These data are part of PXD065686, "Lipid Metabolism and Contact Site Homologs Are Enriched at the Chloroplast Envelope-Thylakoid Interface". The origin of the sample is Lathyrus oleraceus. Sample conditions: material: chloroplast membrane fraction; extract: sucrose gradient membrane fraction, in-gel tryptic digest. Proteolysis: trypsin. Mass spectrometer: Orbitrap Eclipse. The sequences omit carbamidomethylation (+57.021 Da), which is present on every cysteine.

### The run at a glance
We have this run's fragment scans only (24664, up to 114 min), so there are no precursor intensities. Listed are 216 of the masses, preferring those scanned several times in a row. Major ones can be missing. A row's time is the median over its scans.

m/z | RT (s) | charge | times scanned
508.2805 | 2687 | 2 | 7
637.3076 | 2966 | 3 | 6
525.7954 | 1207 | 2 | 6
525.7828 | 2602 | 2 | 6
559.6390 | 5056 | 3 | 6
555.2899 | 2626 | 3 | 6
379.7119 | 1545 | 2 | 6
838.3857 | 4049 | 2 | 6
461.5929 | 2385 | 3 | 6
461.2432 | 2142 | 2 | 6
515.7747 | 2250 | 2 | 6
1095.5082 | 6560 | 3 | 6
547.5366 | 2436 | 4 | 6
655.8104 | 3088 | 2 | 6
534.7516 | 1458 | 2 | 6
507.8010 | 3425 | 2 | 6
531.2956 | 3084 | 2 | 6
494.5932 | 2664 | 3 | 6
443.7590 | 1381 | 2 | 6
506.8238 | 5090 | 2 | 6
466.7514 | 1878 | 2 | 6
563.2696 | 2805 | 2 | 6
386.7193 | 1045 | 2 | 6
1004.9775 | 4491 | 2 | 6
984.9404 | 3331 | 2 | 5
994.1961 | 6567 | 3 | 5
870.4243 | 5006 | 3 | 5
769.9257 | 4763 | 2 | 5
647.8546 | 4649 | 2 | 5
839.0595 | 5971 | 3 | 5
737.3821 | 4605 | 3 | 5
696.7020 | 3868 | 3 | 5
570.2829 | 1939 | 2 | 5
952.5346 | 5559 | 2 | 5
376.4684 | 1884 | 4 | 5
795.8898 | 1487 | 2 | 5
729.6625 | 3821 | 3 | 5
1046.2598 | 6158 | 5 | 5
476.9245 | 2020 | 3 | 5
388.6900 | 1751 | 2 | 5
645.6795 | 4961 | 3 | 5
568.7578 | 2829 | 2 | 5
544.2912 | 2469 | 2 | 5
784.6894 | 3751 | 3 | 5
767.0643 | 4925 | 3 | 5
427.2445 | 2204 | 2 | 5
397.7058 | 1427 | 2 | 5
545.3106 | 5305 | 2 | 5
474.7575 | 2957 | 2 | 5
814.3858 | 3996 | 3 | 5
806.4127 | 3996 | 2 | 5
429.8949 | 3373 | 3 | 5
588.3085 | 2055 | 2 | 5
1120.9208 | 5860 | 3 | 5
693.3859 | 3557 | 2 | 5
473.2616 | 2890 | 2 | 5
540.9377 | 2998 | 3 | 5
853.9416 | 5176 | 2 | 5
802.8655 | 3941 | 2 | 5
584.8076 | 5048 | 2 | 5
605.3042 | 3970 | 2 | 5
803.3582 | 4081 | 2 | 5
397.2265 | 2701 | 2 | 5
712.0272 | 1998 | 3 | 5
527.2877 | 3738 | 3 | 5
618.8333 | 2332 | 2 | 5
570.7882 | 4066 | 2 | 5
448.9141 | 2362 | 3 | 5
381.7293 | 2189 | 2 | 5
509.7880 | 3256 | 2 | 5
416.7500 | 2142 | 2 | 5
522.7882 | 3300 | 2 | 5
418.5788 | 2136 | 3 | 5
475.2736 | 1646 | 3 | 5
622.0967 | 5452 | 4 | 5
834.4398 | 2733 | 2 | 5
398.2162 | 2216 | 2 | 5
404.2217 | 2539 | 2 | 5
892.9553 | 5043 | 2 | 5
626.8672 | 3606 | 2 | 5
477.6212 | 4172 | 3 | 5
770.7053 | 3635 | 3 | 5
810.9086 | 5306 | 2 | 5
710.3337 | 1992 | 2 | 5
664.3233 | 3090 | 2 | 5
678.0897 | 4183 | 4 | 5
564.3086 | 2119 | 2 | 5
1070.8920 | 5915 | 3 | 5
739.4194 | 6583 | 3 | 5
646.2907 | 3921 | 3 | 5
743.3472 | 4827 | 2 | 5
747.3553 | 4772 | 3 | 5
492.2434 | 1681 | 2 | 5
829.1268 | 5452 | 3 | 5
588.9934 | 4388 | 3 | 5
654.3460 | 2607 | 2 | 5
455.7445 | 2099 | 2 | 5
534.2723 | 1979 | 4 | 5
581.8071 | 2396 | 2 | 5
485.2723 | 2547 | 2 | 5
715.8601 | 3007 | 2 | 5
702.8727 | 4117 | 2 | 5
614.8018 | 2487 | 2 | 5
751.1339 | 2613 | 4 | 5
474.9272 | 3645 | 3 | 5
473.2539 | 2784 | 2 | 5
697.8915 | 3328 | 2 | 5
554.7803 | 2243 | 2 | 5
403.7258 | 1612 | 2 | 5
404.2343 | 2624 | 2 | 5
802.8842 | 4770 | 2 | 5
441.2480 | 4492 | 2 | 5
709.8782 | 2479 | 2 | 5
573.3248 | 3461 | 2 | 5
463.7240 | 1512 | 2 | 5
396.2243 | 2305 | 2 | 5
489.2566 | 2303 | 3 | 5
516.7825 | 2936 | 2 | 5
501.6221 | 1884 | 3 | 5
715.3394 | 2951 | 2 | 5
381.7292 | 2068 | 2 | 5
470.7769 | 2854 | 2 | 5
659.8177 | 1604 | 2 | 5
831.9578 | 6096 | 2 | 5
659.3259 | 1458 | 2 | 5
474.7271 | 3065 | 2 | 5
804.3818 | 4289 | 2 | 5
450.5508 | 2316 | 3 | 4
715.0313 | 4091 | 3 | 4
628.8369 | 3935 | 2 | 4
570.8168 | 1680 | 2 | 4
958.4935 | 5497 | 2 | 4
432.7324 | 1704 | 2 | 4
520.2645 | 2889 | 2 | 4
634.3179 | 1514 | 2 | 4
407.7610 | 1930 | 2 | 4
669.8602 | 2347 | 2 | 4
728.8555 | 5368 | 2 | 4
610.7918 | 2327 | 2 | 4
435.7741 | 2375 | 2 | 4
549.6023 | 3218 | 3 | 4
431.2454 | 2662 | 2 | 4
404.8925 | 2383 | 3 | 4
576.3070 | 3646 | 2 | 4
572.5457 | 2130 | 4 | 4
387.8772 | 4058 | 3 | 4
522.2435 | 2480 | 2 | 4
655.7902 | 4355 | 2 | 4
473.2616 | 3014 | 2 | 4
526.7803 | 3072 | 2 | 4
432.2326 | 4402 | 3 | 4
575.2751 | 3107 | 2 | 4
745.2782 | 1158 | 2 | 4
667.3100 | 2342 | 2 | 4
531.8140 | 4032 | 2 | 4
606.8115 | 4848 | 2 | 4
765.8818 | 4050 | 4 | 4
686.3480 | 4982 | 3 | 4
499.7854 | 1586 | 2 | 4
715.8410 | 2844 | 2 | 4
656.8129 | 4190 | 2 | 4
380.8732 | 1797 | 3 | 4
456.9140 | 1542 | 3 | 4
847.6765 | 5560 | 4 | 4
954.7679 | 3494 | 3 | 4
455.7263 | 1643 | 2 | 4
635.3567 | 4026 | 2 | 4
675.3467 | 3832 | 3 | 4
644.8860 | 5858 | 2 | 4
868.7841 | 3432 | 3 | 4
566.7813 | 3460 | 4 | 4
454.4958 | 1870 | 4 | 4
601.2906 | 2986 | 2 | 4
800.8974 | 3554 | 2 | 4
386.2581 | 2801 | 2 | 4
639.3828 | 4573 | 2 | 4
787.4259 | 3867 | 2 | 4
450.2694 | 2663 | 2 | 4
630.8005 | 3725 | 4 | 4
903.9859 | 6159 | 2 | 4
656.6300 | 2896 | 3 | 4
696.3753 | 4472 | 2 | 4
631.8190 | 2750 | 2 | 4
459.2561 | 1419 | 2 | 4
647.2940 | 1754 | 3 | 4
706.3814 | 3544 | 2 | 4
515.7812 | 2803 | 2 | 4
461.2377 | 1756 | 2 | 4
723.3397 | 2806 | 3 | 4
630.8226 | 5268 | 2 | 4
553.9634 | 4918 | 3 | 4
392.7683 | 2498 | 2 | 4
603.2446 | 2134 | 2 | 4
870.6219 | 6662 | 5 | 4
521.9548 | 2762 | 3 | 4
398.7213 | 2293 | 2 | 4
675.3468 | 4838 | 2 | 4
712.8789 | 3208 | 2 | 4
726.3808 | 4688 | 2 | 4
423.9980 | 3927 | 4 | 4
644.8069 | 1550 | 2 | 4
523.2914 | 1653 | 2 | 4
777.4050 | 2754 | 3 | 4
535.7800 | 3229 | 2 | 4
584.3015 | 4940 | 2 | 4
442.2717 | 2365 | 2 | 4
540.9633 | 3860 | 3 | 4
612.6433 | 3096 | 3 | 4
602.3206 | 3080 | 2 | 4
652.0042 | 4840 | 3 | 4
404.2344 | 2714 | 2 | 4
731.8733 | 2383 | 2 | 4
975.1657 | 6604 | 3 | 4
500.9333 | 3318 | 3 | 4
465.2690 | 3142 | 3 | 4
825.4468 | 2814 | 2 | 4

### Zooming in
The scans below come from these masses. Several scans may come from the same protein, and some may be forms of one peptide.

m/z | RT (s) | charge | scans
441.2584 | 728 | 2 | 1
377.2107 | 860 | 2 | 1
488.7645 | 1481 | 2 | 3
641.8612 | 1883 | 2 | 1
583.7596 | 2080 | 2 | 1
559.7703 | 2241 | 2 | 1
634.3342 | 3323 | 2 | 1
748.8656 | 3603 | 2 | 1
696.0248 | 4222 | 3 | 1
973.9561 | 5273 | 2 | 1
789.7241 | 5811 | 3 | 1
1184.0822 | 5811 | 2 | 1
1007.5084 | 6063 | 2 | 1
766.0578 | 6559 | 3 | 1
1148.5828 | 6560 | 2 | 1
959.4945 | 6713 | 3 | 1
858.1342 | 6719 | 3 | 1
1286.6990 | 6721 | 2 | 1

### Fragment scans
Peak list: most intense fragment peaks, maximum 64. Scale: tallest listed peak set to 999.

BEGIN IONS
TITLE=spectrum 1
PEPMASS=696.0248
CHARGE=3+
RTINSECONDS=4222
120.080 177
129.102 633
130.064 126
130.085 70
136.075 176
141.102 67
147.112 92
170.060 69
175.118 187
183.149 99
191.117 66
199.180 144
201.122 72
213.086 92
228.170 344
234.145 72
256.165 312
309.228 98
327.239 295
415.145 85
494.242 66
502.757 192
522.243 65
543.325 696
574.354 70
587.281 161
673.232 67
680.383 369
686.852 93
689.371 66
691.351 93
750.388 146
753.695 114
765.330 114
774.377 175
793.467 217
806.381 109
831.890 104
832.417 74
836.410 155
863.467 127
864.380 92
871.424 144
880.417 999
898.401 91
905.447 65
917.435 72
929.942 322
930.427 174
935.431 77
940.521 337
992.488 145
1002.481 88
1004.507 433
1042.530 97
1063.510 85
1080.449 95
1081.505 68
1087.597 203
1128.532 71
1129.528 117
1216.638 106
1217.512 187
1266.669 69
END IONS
Peptide call: VKVPDSDEEFFLHPATVR
How sure: 99%
Close rivals: none found
Fragment ions: 120.080 -> Imm-F, 175.118 -> y1, 201.122 -> internal-TV, 213.086 -> internal-PD, 228.170 -> b2, 309.228 -> b3-H2O, 327.239 -> b3, 415.145 -> internal-PDSD, 543.325 -> y5, 587.281 -> y15^3, 673.232 -> internal-PDSDEE, 680.383 -> y6, 774.377 -> y13^2, 793.467 -> y7, 831.890 -> y14^2, 880.417 -> y15^2, 1087.597 -> y9, 1216.638 -> y10

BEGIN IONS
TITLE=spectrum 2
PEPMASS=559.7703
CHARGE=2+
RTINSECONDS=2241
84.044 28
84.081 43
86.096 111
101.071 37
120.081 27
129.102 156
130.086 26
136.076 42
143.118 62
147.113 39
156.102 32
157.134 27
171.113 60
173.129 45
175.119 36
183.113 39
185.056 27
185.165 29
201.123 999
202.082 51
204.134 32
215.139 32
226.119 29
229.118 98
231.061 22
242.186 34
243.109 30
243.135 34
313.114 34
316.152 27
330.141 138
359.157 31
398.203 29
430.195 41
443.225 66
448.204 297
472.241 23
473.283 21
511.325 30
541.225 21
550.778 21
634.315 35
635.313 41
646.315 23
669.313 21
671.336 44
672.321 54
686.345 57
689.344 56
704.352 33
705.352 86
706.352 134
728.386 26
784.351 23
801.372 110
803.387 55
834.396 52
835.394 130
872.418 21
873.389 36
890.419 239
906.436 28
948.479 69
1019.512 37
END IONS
Peptide call: DISNQIKDDA
How sure: 90%
Close rivals: none found
Fragment ions: 84.044 -> Imm-Q-NH3, 84.081 -> Imm-K-NH3, 86.096 -> Imm-L/I, 101.071 -> Imm-Q, 201.123 -> a2, 202.082 -> internal-SN, 229.118 -> b2, 231.061 -> internal-DD, 242.186 -> internal-IK, 243.109 -> internal-NQ, 316.152 -> b3, 330.141 -> internal-SNQ, 359.157 -> internal-KDD, 430.195 -> b4, 443.225 -> internal-ISNQ, 448.204 -> y4, 472.241 -> internal-IKDD, 541.225 -> b5-NH3, 671.336 -> b6, 672.321 -> y6-NH3, 689.344 -> y6, 803.387 -> y7, 872.418 -> y8-H2O, 873.389 -> y8-NH3, 890.419 -> y8

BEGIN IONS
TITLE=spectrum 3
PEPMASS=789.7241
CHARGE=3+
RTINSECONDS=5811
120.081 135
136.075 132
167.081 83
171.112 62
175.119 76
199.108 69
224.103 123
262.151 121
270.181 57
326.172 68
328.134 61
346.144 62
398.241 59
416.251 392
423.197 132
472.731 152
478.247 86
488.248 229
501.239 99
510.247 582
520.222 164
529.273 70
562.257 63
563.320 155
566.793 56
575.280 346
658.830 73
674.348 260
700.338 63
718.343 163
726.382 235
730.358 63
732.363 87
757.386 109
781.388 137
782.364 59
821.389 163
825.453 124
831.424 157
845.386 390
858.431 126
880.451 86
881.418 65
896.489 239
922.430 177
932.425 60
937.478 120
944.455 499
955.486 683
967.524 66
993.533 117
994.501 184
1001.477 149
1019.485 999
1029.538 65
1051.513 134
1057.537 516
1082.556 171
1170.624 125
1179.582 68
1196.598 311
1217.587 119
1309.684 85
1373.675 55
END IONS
Peptide call: VGIFDADIYGPSLPTM[Oxidation]VSPESR
How sure: 99%
Close rivals: none found
Fragment ions: 120.081 -> Imm-F, 136.075 -> Imm-Y, 171.112 -> internal-GI, 175.119 -> y1, 199.108 -> internal-PT, 262.151 -> y2, 270.181 -> b3, 328.134 -> internal-PTM[Oxidation]-H2O, 346.144 -> internal-PTM[Oxidation], 478.247 -> y9-CH4SO^2, 488.248 -> y4, 501.239 -> y9-H2O^2, 510.247 -> y9^2, 566.793 -> y10^2, 575.280 -> y5, 658.830 -> y12^2, 674.348 -> y6, 700.338 -> b7-H2O, 718.343 -> b7, 757.386 -> y7-CH4SO, 821.389 -> y7, 831.424 -> b8, 858.431 -> y8-CH4SO, 922.430 -> y8, 955.486 -> y9-CH4SO, 1001.477 -> y9-H2O, 1019.485 -> y9, 1051.513 -> b10, 1217.587 -> b12-H2O, 1309.684 -> y13-CH4SO, 1373.675 -> y13

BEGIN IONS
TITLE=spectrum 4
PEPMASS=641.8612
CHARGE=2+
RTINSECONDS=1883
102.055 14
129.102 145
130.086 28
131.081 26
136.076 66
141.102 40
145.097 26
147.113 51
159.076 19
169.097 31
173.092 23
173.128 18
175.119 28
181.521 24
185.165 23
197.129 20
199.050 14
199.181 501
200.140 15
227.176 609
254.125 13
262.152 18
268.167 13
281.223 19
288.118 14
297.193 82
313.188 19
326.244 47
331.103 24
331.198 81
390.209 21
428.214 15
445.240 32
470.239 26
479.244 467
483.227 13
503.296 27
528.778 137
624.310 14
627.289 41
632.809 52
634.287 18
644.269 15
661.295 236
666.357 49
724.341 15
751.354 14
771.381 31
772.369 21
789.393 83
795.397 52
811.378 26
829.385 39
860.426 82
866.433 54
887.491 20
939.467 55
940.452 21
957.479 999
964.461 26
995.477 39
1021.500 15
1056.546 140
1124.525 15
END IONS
Peptide call: ILVPDFHQSVK
How sure: 90%
Close rivals: none found
Fragment ions: 129.102 -> y1-H2O, 130.086 -> y1-NH3, 147.113 -> y1, 197.129 -> internal-VP, 199.181 -> a2, 227.176 -> b2, 326.244 -> b3, 470.239 -> y8-H2O^2, 479.244 -> y8^2, 528.778 -> y9^2, 860.426 -> y7, 939.467 -> y8-H2O, 940.452 -> y8-NH3, 957.479 -> y8, 1056.546 -> y9

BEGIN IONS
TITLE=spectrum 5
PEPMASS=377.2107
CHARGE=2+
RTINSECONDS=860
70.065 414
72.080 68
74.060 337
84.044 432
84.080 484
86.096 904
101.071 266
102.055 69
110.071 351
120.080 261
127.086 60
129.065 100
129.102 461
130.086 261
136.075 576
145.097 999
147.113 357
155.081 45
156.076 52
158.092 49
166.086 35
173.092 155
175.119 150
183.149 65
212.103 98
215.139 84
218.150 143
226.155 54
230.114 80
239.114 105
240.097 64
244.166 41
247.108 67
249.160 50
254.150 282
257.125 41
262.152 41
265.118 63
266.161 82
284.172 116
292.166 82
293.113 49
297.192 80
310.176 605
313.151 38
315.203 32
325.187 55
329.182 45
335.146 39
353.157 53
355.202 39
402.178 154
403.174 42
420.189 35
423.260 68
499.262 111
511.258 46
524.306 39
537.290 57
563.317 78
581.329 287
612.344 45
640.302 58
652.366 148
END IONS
Peptide call: TAGTIYK
How sure: 99%
Close rivals: none found
Fragment ions: 74.060 -> a1, 84.080 -> Imm-K-NH3, 86.096 -> Imm-L/I, 101.071 -> internal-AG-CO, 129.065 -> internal-AG, 129.102 -> y1-H2O, 130.086 -> y1-NH3, 136.075 -> Imm-Y, 145.097 -> a2, 147.113 -> y1, 155.081 -> b2-H2O, 173.092 -> b2, 212.103 -> b3-H2O, 215.139 -> internal-TI, 230.114 -> b3, 292.166 -> y2-H2O, 310.176 -> y2, 313.151 -> b4-H2O, 423.260 -> y3, 524.306 -> y4, 563.317 -> y5-H2O, 581.329 -> y5, 652.366 -> y6

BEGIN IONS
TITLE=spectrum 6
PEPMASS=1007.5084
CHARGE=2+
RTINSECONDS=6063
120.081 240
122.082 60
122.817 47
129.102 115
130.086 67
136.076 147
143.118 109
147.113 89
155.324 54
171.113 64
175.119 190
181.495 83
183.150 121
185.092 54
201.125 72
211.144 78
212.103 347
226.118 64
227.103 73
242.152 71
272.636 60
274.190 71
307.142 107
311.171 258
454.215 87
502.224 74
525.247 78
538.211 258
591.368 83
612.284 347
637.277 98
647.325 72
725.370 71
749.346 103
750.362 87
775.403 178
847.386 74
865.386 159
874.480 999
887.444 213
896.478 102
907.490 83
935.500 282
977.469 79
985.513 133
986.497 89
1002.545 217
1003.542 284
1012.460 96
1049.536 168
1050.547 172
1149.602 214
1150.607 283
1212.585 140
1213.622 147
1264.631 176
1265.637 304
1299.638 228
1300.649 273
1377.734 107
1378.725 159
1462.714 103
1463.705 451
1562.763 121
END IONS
Peptide call: GLAPNVYSYNPLISAFCK
How sure: 99%
Close rivals: none found
Fragment ions: 120.081 -> Imm-F, 129.102 -> y1-H2O, 130.086 -> y1-NH3, 136.076 -> Imm-Y, 143.118 -> a2, 147.113 -> y1, 171.113 -> b2, 242.152 -> b3, 307.142 -> y2, 311.171 -> internal-PNV, 454.215 -> y3, 525.247 -> y4, 612.284 -> y5, 725.370 -> y6, 935.500 -> y8, 1049.536 -> y9, 1050.547 -> y9 13C, 1212.585 -> y10, 1299.638 -> y11, 1300.649 -> y11 13C, 1462.714 -> y12

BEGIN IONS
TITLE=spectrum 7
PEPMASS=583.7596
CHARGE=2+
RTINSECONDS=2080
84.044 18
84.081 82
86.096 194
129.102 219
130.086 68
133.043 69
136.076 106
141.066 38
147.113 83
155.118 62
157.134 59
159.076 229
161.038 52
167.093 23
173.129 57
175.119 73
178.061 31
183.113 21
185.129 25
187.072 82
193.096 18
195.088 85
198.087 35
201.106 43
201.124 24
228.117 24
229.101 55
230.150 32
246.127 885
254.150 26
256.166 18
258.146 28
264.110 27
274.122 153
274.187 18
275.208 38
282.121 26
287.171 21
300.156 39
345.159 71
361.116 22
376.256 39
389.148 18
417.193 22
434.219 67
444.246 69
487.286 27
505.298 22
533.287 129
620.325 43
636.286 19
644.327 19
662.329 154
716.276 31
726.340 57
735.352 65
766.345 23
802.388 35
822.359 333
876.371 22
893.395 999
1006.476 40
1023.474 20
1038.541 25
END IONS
Peptide call: CIACEVCVR
How sure: 99%
Close rivals: none found
Fragment ions: 84.044 -> Imm-E-H2O, 86.096 -> Imm-L/I, 133.043 -> a1, 157.134 -> internal-IA-CO, 175.119 -> y1, 185.129 -> internal-IA, 246.127 -> a2, 274.122 -> b2, 274.187 -> y2, 345.159 -> b3, 361.116 -> internal-ACE, 389.148 -> internal-CEV, 417.193 -> y3-NH3, 434.219 -> y3, 533.287 -> y4, 662.329 -> y5, 822.359 -> y6, 876.371 -> y7-NH3, 893.395 -> y7, 1006.476 -> y8

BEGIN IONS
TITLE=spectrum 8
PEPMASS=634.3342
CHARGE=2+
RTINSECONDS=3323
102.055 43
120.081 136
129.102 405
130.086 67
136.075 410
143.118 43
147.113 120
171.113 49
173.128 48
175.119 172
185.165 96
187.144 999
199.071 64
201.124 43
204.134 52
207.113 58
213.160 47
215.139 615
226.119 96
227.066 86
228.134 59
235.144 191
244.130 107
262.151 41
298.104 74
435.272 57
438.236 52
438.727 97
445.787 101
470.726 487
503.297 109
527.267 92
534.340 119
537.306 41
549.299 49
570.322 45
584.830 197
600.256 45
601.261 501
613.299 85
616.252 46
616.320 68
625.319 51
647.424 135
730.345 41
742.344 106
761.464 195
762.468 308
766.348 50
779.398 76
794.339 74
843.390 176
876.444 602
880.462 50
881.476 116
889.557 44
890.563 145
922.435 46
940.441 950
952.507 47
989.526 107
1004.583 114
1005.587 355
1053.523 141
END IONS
Peptide call: TIIPTEYM[Oxidation]GVK
How sure: 99%
Close rivals: none found
Fragment ions: 102.055 -> Imm-E, 129.102 -> y1-H2O, 130.086 -> y1-NH3, 136.075 -> Imm-Y, 147.113 -> y1, 187.144 -> a2, 215.139 -> b2, 438.727 -> y8-CH4SO^2, 470.726 -> y8^2, 527.267 -> y9^2, 549.299 -> y5-CH4SO, 613.299 -> y5, 742.344 -> y6, 843.390 -> y7, 876.444 -> y8-CH4SO, 922.435 -> y8-H2O, 940.441 -> y8, 989.526 -> y9-CH4SO, 1053.523 -> y9
Probably co-isolated: VYDKNIVLFR (2+), giving 175.119 -> y1, 435.272 -> y3, 534.340 -> y4, 647.424 -> y5, 761.464 -> y6, 889.557 -> y7, 1004.583 -> y8

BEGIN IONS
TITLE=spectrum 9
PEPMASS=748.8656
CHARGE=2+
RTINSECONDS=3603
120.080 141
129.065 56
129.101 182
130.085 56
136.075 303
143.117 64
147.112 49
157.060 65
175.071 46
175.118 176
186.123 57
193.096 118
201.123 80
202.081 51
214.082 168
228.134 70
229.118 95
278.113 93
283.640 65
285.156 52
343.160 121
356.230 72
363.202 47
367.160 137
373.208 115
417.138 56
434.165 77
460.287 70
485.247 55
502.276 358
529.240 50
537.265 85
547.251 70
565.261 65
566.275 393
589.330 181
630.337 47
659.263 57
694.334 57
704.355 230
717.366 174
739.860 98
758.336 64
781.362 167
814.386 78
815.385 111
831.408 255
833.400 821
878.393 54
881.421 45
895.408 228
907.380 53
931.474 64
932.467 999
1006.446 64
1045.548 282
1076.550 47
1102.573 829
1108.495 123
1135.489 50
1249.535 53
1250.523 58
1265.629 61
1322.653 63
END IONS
Peptide call: SSGYGLVEDETLAR
How sure: 99%
Close rivals: none found
Fragment ions: 136.075 -> Imm-Y, 157.060 -> b2-H2O, 175.071 -> b2, 175.118 -> y1, 201.123 -> internal-VE-CO, 214.082 -> b3-H2O, 229.118 -> internal-VE, 278.113 -> internal-GYG, 434.165 -> b5-H2O, 460.287 -> y4, 537.265 -> a6, 547.251 -> b6-H2O, 565.261 -> b6, 589.330 -> y5, 704.355 -> y6, 739.860 -> p-H2O^2, 815.385 -> y7-H2O, 833.400 -> y7, 932.467 -> y8, 1045.548 -> y9, 1102.573 -> y10, 1265.629 -> y11, 1322.653 -> y12

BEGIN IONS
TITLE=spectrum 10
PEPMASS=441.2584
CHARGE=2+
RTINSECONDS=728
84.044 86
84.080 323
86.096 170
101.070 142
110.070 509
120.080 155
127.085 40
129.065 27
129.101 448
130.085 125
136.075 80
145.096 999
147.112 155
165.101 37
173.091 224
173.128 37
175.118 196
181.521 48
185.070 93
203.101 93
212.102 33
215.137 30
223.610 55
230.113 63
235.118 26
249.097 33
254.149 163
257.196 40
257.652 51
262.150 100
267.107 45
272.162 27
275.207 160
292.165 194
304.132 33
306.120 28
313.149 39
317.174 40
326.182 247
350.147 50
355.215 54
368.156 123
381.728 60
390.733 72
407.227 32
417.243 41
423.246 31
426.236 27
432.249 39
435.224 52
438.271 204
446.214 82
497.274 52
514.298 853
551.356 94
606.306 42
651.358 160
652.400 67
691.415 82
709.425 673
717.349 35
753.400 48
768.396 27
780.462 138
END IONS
Compared with scan 5, the neutral mass is about 128.10 Da heavier. Shared peaks include scan 5's b2, b3 and y1. Shifted by that mass: scan 5's y2 to 438.271 (y3 here), y3 to 551.356 (y4 here), y4 to 652.400 (y5 here), y5 to 709.425 (y6 here), y6 to 780.462 (y7 here).
Peptide call: TAGTIYKK
How sure: 99%
Close rivals: none found
Fragment ions: 84.080 -> Imm-K-NH3, 86.096 -> Imm-L/I, 101.070 -> internal-AG-CO, 129.065 -> internal-AG, 129.101 -> y1-H2O, 130.085 -> y1-NH3, 136.075 -> Imm-Y, 145.096 -> a2, 147.112 -> y1, 173.091 -> b2, 212.102 -> b3-H2O, 215.137 -> internal-TI, 230.113 -> b3, 254.149 -> internal-GTI-H2O, 257.196 -> y2-H2O, 272.162 -> internal-GTI, 275.207 -> y2, 292.165 -> internal-YK, 313.149 -> b4-H2O, 355.215 -> y6^2, 381.728 -> y7-H2O^2, 390.733 -> y7^2, 426.236 -> b5-H2O, 432.249 -> p-H2O^2, 435.224 -> internal-GTIY, 438.271 -> y3, 551.356 -> y4, 652.400 -> y5, 691.415 -> y6-H2O, 709.425 -> y6, 780.462 -> y7

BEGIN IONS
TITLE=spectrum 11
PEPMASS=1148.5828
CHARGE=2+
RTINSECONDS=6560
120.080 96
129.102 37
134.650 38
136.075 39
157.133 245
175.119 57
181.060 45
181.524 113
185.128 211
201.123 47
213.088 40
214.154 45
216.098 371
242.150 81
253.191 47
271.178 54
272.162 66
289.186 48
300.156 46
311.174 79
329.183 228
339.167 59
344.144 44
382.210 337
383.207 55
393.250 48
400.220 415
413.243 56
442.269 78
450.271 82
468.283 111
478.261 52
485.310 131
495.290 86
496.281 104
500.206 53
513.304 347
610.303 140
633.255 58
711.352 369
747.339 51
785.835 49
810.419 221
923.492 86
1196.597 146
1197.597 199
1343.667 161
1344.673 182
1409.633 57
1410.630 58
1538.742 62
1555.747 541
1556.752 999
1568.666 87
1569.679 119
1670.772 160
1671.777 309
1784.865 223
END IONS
Peptide call: ALSQIIDPDFGTDIVTCGFVK
How sure: 99%
Close rivals: none found
Fragment ions: 120.080 -> Imm-F, 129.102 -> y1-H2O, 157.133 -> a2, 185.128 -> b2, 201.123 -> internal-LS, 213.088 -> internal-DP, 214.154 -> internal-QI-CO, 216.098 -> internal-SQ, 242.150 -> internal-QI, 272.162 -> b3, 311.174 -> internal-LSQ-H2O, 329.183 -> internal-LSQ, 382.210 -> b4-H2O, 393.250 -> y3, 400.220 -> b4, 442.269 -> internal-LSQI, 450.271 -> y4, 485.310 -> a5, 495.290 -> b5-H2O, 496.281 -> b5-NH3, 513.304 -> b5, 610.303 -> y5, 633.255 -> internal-PDFGTD, 711.352 -> y6, 810.419 -> y7, 1196.597 -> y11, 1197.597 -> y11 13C, 1343.667 -> y12, 1344.673 -> y12 13C, 1555.747 -> y14, 1556.752 -> y14 13C, 1670.772 -> y15, 1671.777 -> y15 13C

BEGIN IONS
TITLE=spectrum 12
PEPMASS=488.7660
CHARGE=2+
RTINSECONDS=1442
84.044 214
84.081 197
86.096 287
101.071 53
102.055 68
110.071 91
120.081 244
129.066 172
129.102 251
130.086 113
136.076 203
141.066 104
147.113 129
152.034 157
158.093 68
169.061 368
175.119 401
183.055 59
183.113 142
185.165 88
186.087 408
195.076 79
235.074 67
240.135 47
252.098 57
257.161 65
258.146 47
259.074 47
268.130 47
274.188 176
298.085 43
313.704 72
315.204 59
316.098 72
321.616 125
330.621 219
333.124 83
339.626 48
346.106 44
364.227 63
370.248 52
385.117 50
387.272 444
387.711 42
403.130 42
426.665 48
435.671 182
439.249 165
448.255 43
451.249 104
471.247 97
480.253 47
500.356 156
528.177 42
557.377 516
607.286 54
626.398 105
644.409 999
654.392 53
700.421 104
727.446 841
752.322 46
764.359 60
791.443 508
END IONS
Peptide call: GQM[Oxidation]SGILVR
How sure: 99%
Close rivals: none found
Fragment ions: 84.044 -> Imm-Q-NH3, 86.096 -> Imm-L/I, 101.071 -> Imm-Q, 158.093 -> a2, 169.061 -> b2-NH3, 175.119 -> y1, 186.087 -> b2, 235.074 -> internal-M[Oxidation]S, 240.135 -> internal-SGI-H2O, 257.161 -> y2-NH3, 258.146 -> internal-SGI, 274.188 -> y2, 313.704 -> y6-H2O^2, 316.098 -> b3-NH3, 333.124 -> b3, 370.248 -> y3-NH3, 387.272 -> y3, 387.711 -> y7-NH3^2, 403.130 -> b4-NH3, 451.249 -> y8-H2O^2, 480.253 -> p-NH3^2, 500.356 -> y4, 557.377 -> y5, 626.398 -> y6-H2O, 644.409 -> y6, 727.446 -> y7-CH4SO, 791.443 -> y7

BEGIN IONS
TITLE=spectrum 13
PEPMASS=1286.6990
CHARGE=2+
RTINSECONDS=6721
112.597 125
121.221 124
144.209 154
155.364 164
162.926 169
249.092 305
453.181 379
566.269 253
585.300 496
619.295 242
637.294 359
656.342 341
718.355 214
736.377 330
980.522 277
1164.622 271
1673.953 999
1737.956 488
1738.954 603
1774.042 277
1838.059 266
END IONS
Peptide call: TM[Oxidation]FGIAVVPSVLLALGM[Oxidation]AIAPESPR
How sure: 90%
Close rivals: none found
Fragment ions: 249.092 -> b2, 453.181 -> b4, 566.269 -> b5, 585.300 -> y5, 619.295 -> b6-H2O, 637.294 -> b6, 656.342 -> y6, 718.355 -> b7-H2O, 736.377 -> b7, 980.522 -> y10-CH4SO, 1737.956 -> y17, 1738.954 -> y17 13C

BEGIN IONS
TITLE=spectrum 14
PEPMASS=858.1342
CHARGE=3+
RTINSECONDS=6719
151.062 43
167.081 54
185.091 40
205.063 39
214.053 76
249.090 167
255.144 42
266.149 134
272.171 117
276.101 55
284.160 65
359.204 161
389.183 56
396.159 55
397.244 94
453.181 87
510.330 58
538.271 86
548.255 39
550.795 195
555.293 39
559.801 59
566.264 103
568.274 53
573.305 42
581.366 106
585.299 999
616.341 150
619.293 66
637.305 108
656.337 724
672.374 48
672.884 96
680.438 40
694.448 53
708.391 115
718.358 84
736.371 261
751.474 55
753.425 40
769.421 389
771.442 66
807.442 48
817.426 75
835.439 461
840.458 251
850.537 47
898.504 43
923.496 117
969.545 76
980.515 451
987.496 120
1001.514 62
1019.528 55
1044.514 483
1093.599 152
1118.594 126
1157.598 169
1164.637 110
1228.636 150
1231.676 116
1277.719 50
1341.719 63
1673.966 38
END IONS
Same neutral mass as scan 13, in a different charge state and at about the same time. The peaks in common include that scan's b2, b4, b5, b6, b7, y5 and y6.
Peptide call: TM[Oxidation]FGIAVVPSVLLALGM[Oxidation]AIAPESPR
How sure: 99%
Close rivals: none found
Fragment ions: 185.091 -> b2-CH4SO, 205.063 -> internal-GM[Oxidation], 249.090 -> b2, 255.144 -> y2-NH3, 266.149 -> internal-VPS-H2O, 272.171 -> y2, 276.101 -> internal-GM[Oxidation]A, 284.160 -> internal-VPS, 359.204 -> y3, 389.183 -> b4-CH4SO, 396.159 -> b3, 397.244 -> internal-PSVL, 453.181 -> b4, 510.330 -> internal-PSVLL, 538.271 -> a5, 548.255 -> b5-H2O, 566.264 -> b5, 568.274 -> y5-NH3, 573.305 -> b6-CH4SO, 581.366 -> internal-PSVLLA, 585.299 -> y5, 619.293 -> b6-H2O, 637.305 -> b6, 656.337 -> y6, 672.374 -> b7-CH4SO, 718.358 -> b7-H2O, 736.371 -> b7, 769.421 -> y7, 771.442 -> b8-CH4SO, 807.442 -> a8, 817.426 -> b8-H2O, 835.439 -> b8, 840.458 -> y8, 923.496 -> y9-CH4SO, 980.515 -> y10-CH4SO, 987.496 -> y9, 1001.514 -> b10-H2O, 1019.528 -> b10, 1044.514 -> y10, 1093.599 -> y11-CH4SO, 1118.594 -> b11, 1157.598 -> y11, 1164.637 -> y12-CH4SO, 1228.636 -> y12, 1231.676 -> b12, 1277.719 -> y13-CH4SO, 1341.719 -> y13, 1673.966 -> y17-CH4SO

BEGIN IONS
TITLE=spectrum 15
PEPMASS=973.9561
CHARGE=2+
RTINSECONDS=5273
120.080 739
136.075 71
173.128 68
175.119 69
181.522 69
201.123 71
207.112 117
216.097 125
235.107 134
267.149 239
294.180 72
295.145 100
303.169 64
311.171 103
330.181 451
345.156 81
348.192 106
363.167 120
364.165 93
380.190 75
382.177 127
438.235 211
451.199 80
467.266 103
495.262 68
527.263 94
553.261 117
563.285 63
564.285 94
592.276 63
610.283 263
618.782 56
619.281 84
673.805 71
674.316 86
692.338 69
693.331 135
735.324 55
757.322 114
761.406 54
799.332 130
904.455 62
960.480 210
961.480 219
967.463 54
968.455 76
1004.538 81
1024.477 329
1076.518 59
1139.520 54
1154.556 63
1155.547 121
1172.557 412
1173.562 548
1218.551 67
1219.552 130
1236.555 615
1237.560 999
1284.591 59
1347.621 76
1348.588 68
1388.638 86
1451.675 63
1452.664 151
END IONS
Peptide call: no reliable match

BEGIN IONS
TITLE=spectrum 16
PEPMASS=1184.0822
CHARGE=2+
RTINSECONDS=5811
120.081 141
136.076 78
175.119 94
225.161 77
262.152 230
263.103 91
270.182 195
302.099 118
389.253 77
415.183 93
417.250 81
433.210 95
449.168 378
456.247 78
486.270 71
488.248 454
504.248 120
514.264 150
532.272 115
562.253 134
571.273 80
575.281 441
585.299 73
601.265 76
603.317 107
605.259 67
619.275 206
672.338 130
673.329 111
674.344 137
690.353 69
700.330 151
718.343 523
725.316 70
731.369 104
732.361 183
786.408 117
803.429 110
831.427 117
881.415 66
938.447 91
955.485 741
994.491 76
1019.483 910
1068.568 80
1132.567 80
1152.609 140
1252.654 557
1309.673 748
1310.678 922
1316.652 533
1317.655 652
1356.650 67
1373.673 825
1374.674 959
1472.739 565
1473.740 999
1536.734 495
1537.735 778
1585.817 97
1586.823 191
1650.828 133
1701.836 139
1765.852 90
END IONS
Same neutral mass as scan 3, in a different charge state and at about the same time. Recurring here: scan 3's b8, y1, y2, y4, y5, y6, y9 and y13.
Peptide call: VGIFDADIYGPSLPTM[Oxidation]VSPESR
How sure: 99%
Close rivals: none found
Fragment ions: 120.081 -> Imm-F, 136.076 -> Imm-Y, 175.119 -> y1, 262.152 -> y2, 270.182 -> b3, 302.099 -> internal-DAD, 389.253 -> a4, 415.183 -> internal-DADI, 417.250 -> b4, 433.210 -> internal-GIFD, 449.168 -> internal-FDAD, 488.248 -> y4, 514.264 -> b5-H2O, 532.272 -> b5, 575.281 -> y5, 585.299 -> b6-H2O, 603.317 -> b6, 674.344 -> y6, 700.330 -> b7-H2O, 718.343 -> b7, 803.429 -> a8, 831.427 -> b8, 955.485 -> y9-CH4SO, 994.491 -> b9, 1019.483 -> y9, 1068.568 -> y10-CH4SO, 1132.567 -> y10, 1252.654 -> y12-CH4SO, 1309.673 -> y13-CH4SO, 1310.678 -> y13-CH4SO 13C, 1316.652 -> y12, 1317.655 -> y12 13C, 1356.650 -> y13-NH3, 1373.673 -> y13, 1374.674 -> y13 13C, 1472.739 -> y14-CH4SO, 1473.740 -> y14-CH4SO 13C, 1536.734 -> y14, 1537.735 -> y14 13C, 1585.817 -> y15-CH4SO

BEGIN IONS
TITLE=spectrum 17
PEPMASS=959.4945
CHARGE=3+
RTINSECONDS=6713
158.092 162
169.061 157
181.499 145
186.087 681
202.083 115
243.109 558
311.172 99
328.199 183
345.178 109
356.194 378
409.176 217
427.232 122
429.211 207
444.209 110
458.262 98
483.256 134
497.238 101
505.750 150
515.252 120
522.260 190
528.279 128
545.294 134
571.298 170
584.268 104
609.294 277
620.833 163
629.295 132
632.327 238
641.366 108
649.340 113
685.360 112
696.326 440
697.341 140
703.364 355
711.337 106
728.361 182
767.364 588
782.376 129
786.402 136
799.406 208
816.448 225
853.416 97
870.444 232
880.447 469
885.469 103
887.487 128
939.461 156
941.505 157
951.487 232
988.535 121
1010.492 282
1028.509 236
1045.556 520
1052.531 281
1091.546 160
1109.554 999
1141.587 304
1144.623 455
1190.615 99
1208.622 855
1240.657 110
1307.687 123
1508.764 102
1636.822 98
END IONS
Peptide call: NAGIASDVAASALVGASNVVGTAIASSLM[Oxidation]DK
How sure: 99%
Close rivals: none found
Fragment ions: 158.092 -> a2, 169.061 -> b2-NH3, 186.087 -> b2, 202.083 -> internal-SN, 243.109 -> b3, 328.199 -> a4, 345.178 -> y3-CH4SO, 356.194 -> b4, 409.176 -> y3, 427.232 -> b5, 458.262 -> y4-CH4SO, 497.238 -> b6-NH3, 522.260 -> y4, 545.294 -> y5-CH4SO, 609.294 -> y5, 629.295 -> b7, 632.327 -> y6-CH4SO, 696.326 -> y6, 703.364 -> y7-CH4SO, 711.337 -> b8-NH3, 728.361 -> b8, 767.364 -> y7, 782.376 -> b9-NH3, 816.448 -> y8-CH4SO, 853.416 -> b10-NH3, 880.447 -> y8, 887.487 -> y9-CH4SO, 939.461 -> b11-H2O, 951.487 -> y9, 988.535 -> y10-CH4SO, 1010.492 -> b12-H2O, 1028.509 -> b12, 1045.556 -> y11-CH4SO, 1052.531 -> y10, 1091.546 -> y11-H2O, 1109.554 -> y11, 1141.587 -> b13, 1144.623 -> y12-CH4SO, 1190.615 -> y12-H2O, 1208.622 -> y12, 1240.657 -> b14, 1307.687 -> y13, 1508.764 -> y15, 1636.822 -> y17

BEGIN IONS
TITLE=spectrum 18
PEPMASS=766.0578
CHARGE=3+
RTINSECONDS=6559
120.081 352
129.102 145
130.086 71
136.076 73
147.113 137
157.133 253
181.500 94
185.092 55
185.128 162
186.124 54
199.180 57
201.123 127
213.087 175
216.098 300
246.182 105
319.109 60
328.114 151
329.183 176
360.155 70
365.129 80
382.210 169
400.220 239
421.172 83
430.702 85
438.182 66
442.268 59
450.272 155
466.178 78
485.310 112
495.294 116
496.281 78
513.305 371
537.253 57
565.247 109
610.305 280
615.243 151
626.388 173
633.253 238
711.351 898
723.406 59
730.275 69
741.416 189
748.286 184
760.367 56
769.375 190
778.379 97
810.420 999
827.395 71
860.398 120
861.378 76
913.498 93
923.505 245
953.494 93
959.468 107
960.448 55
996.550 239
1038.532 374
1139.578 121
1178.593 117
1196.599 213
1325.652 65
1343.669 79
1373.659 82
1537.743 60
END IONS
The same neutral mass as scan 11, in a different charge state and at about the same time. Shared peaks include scan 11's b4, b5, y4, y5, y6, y7, y11 and y12.
Peptide call: ALSQIIDPDFGTDIVTCGFVK
How sure: 99%
Close rivals: none found
Fragment ions: 120.081 -> Imm-F, 129.102 -> y1-H2O, 130.086 -> y1-NH3, 147.113 -> y1, 157.133 -> a2, 185.092 -> internal-DP-CO, 185.128 -> b2, 201.123 -> internal-LS, 213.087 -> internal-DP, 216.098 -> internal-SQ, 246.182 -> y2, 319.109 -> internal-TCG, 328.114 -> internal-DPD, 329.183 -> internal-LSQ, 360.155 -> internal-PDF, 365.129 -> internal-CGF, 382.210 -> b4-H2O, 400.220 -> b4, 421.172 -> internal-DFGT, 442.268 -> internal-LSQI, 450.272 -> y4, 466.178 -> internal-TCGF, 485.310 -> a5, 495.294 -> b5-H2O, 496.281 -> b5-NH3, 513.305 -> b5, 610.305 -> y5, 626.388 -> b6, 633.253 -> internal-PDFGTD, 711.351 -> y6, 723.406 -> b7-H2O, 741.416 -> b7, 769.375 -> y14-H2O^2, 778.379 -> y14^2, 810.420 -> y7, 923.505 -> y8, 953.494 -> b9, 1038.532 -> y9, 1139.578 -> y10, 1178.593 -> y11-H2O, 1196.599 -> y11, 1325.652 -> y12-H2O, 1343.669 -> y12, 1373.659 -> b13, 1537.743 -> y14-H2O

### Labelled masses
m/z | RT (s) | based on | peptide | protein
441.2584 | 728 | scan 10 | TAGTIYKK | Ras- protein RABB1c (A0A9D5GZL6)
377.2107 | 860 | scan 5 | TAGTIYK | Ras- protein RABB1c (A0A9D5GZL6)
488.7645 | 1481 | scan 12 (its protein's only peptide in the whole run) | GQM[Oxidation]SGILVR | Thioredoxin reductase (A0A9D4W9B3) (rests on one peptide)
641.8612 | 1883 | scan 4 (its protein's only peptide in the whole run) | ILVPDFHQSVK | 3-ketoacyl-CoA synthase (A0A9D4W0P5) (rests on one peptide)
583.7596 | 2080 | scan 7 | CIACEVCVR | 4Fe-4S ferredoxin-type domain-containing protein (A0A9D4XNU4)
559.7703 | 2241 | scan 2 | DISNQIKDDA | anthranilate phosphoribosyltransferase (A0A9D4WSN1)
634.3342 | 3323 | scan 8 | TIIPTEYM[Oxidation]GVK | Fe-S cluster assembly factor HCF101, chloroplastic (A0A9D5BE76)
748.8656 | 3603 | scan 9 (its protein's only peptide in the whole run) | SSGYGLVEDETLAR | Fibrillin protein 5 (A0A9D4ZUN4) (rests on one peptide)
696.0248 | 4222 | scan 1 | VKVPDSDEEFFLHPATVR | Fe-S cluster assembly factor HCF101, chloroplastic (A0A9D5BE76)
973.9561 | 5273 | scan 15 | unknown | -
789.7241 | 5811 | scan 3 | VGIFDADIYGPSLPTM[Oxidation]VSPESR | Fe-S cluster assembly factor HCF101, chloroplastic (A0A9D5BE76)
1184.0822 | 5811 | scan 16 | VGIFDADIYGPSLPTM[Oxidation]VSPESR | Fe-S cluster assembly factor HCF101, chloroplastic (A0A9D5BE76)
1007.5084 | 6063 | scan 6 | GLAPNVYSYNPLISAFCK | Uncharacterized protein (A0A9D4WB09)
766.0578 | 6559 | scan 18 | ALSQIIDPDFGTDIVTCGFVK | Fe-S cluster assembly factor HCF101, chloroplastic (A0A9D5BE76)
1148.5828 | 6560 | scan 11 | ALSQIIDPDFGTDIVTCGFVK | Fe-S cluster assembly factor HCF101, chloroplastic (A0A9D5BE76)
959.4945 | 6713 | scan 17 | NAGIASDVAASALVGASNVVGTAIASSLM[Oxidation]DK | Major facilitator superfamily (MFS) profile domain-containing protein (A0A9D5BGL9)
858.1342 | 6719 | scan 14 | TM[Oxidation]FGIAVVPSVLLALGM[Oxidation]AIAPESPR | Major facilitator superfamily (MFS) profile domain-containing protein (A0A9D5BGL9)
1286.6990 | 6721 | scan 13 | TM[Oxidation]FGIAVVPSVLLALGM[Oxidation]AIAPESPR | Major facilitator superfamily (MFS) profile domain-containing protein (A0A9D5BGL9)

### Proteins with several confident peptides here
- Scans 1, 3, 8, 11, 16 and 18: 4 peptides of Fe-S cluster assembly factor HCF101, chloroplastic (KIW84_011032, A0A9D5BE76). These scans cover residues 103-123, 225-246, 256-266 and 458-475 of its 545 residues.
- Scans 5 and 10: 2 peptides of Ras- protein RABB1c (KIW84_014713, A0A9D5GZL6). These scans cover residues 237-244 of its 285 residues.
- Scans 13, 14 and 17: 2 peptides of Major facilitator superfamily (MFS) profile domain-containing protein (KIW84_012097, A0A9D5BGL9). These scans cover residues 269-293 and 378-408 of its 550 residues.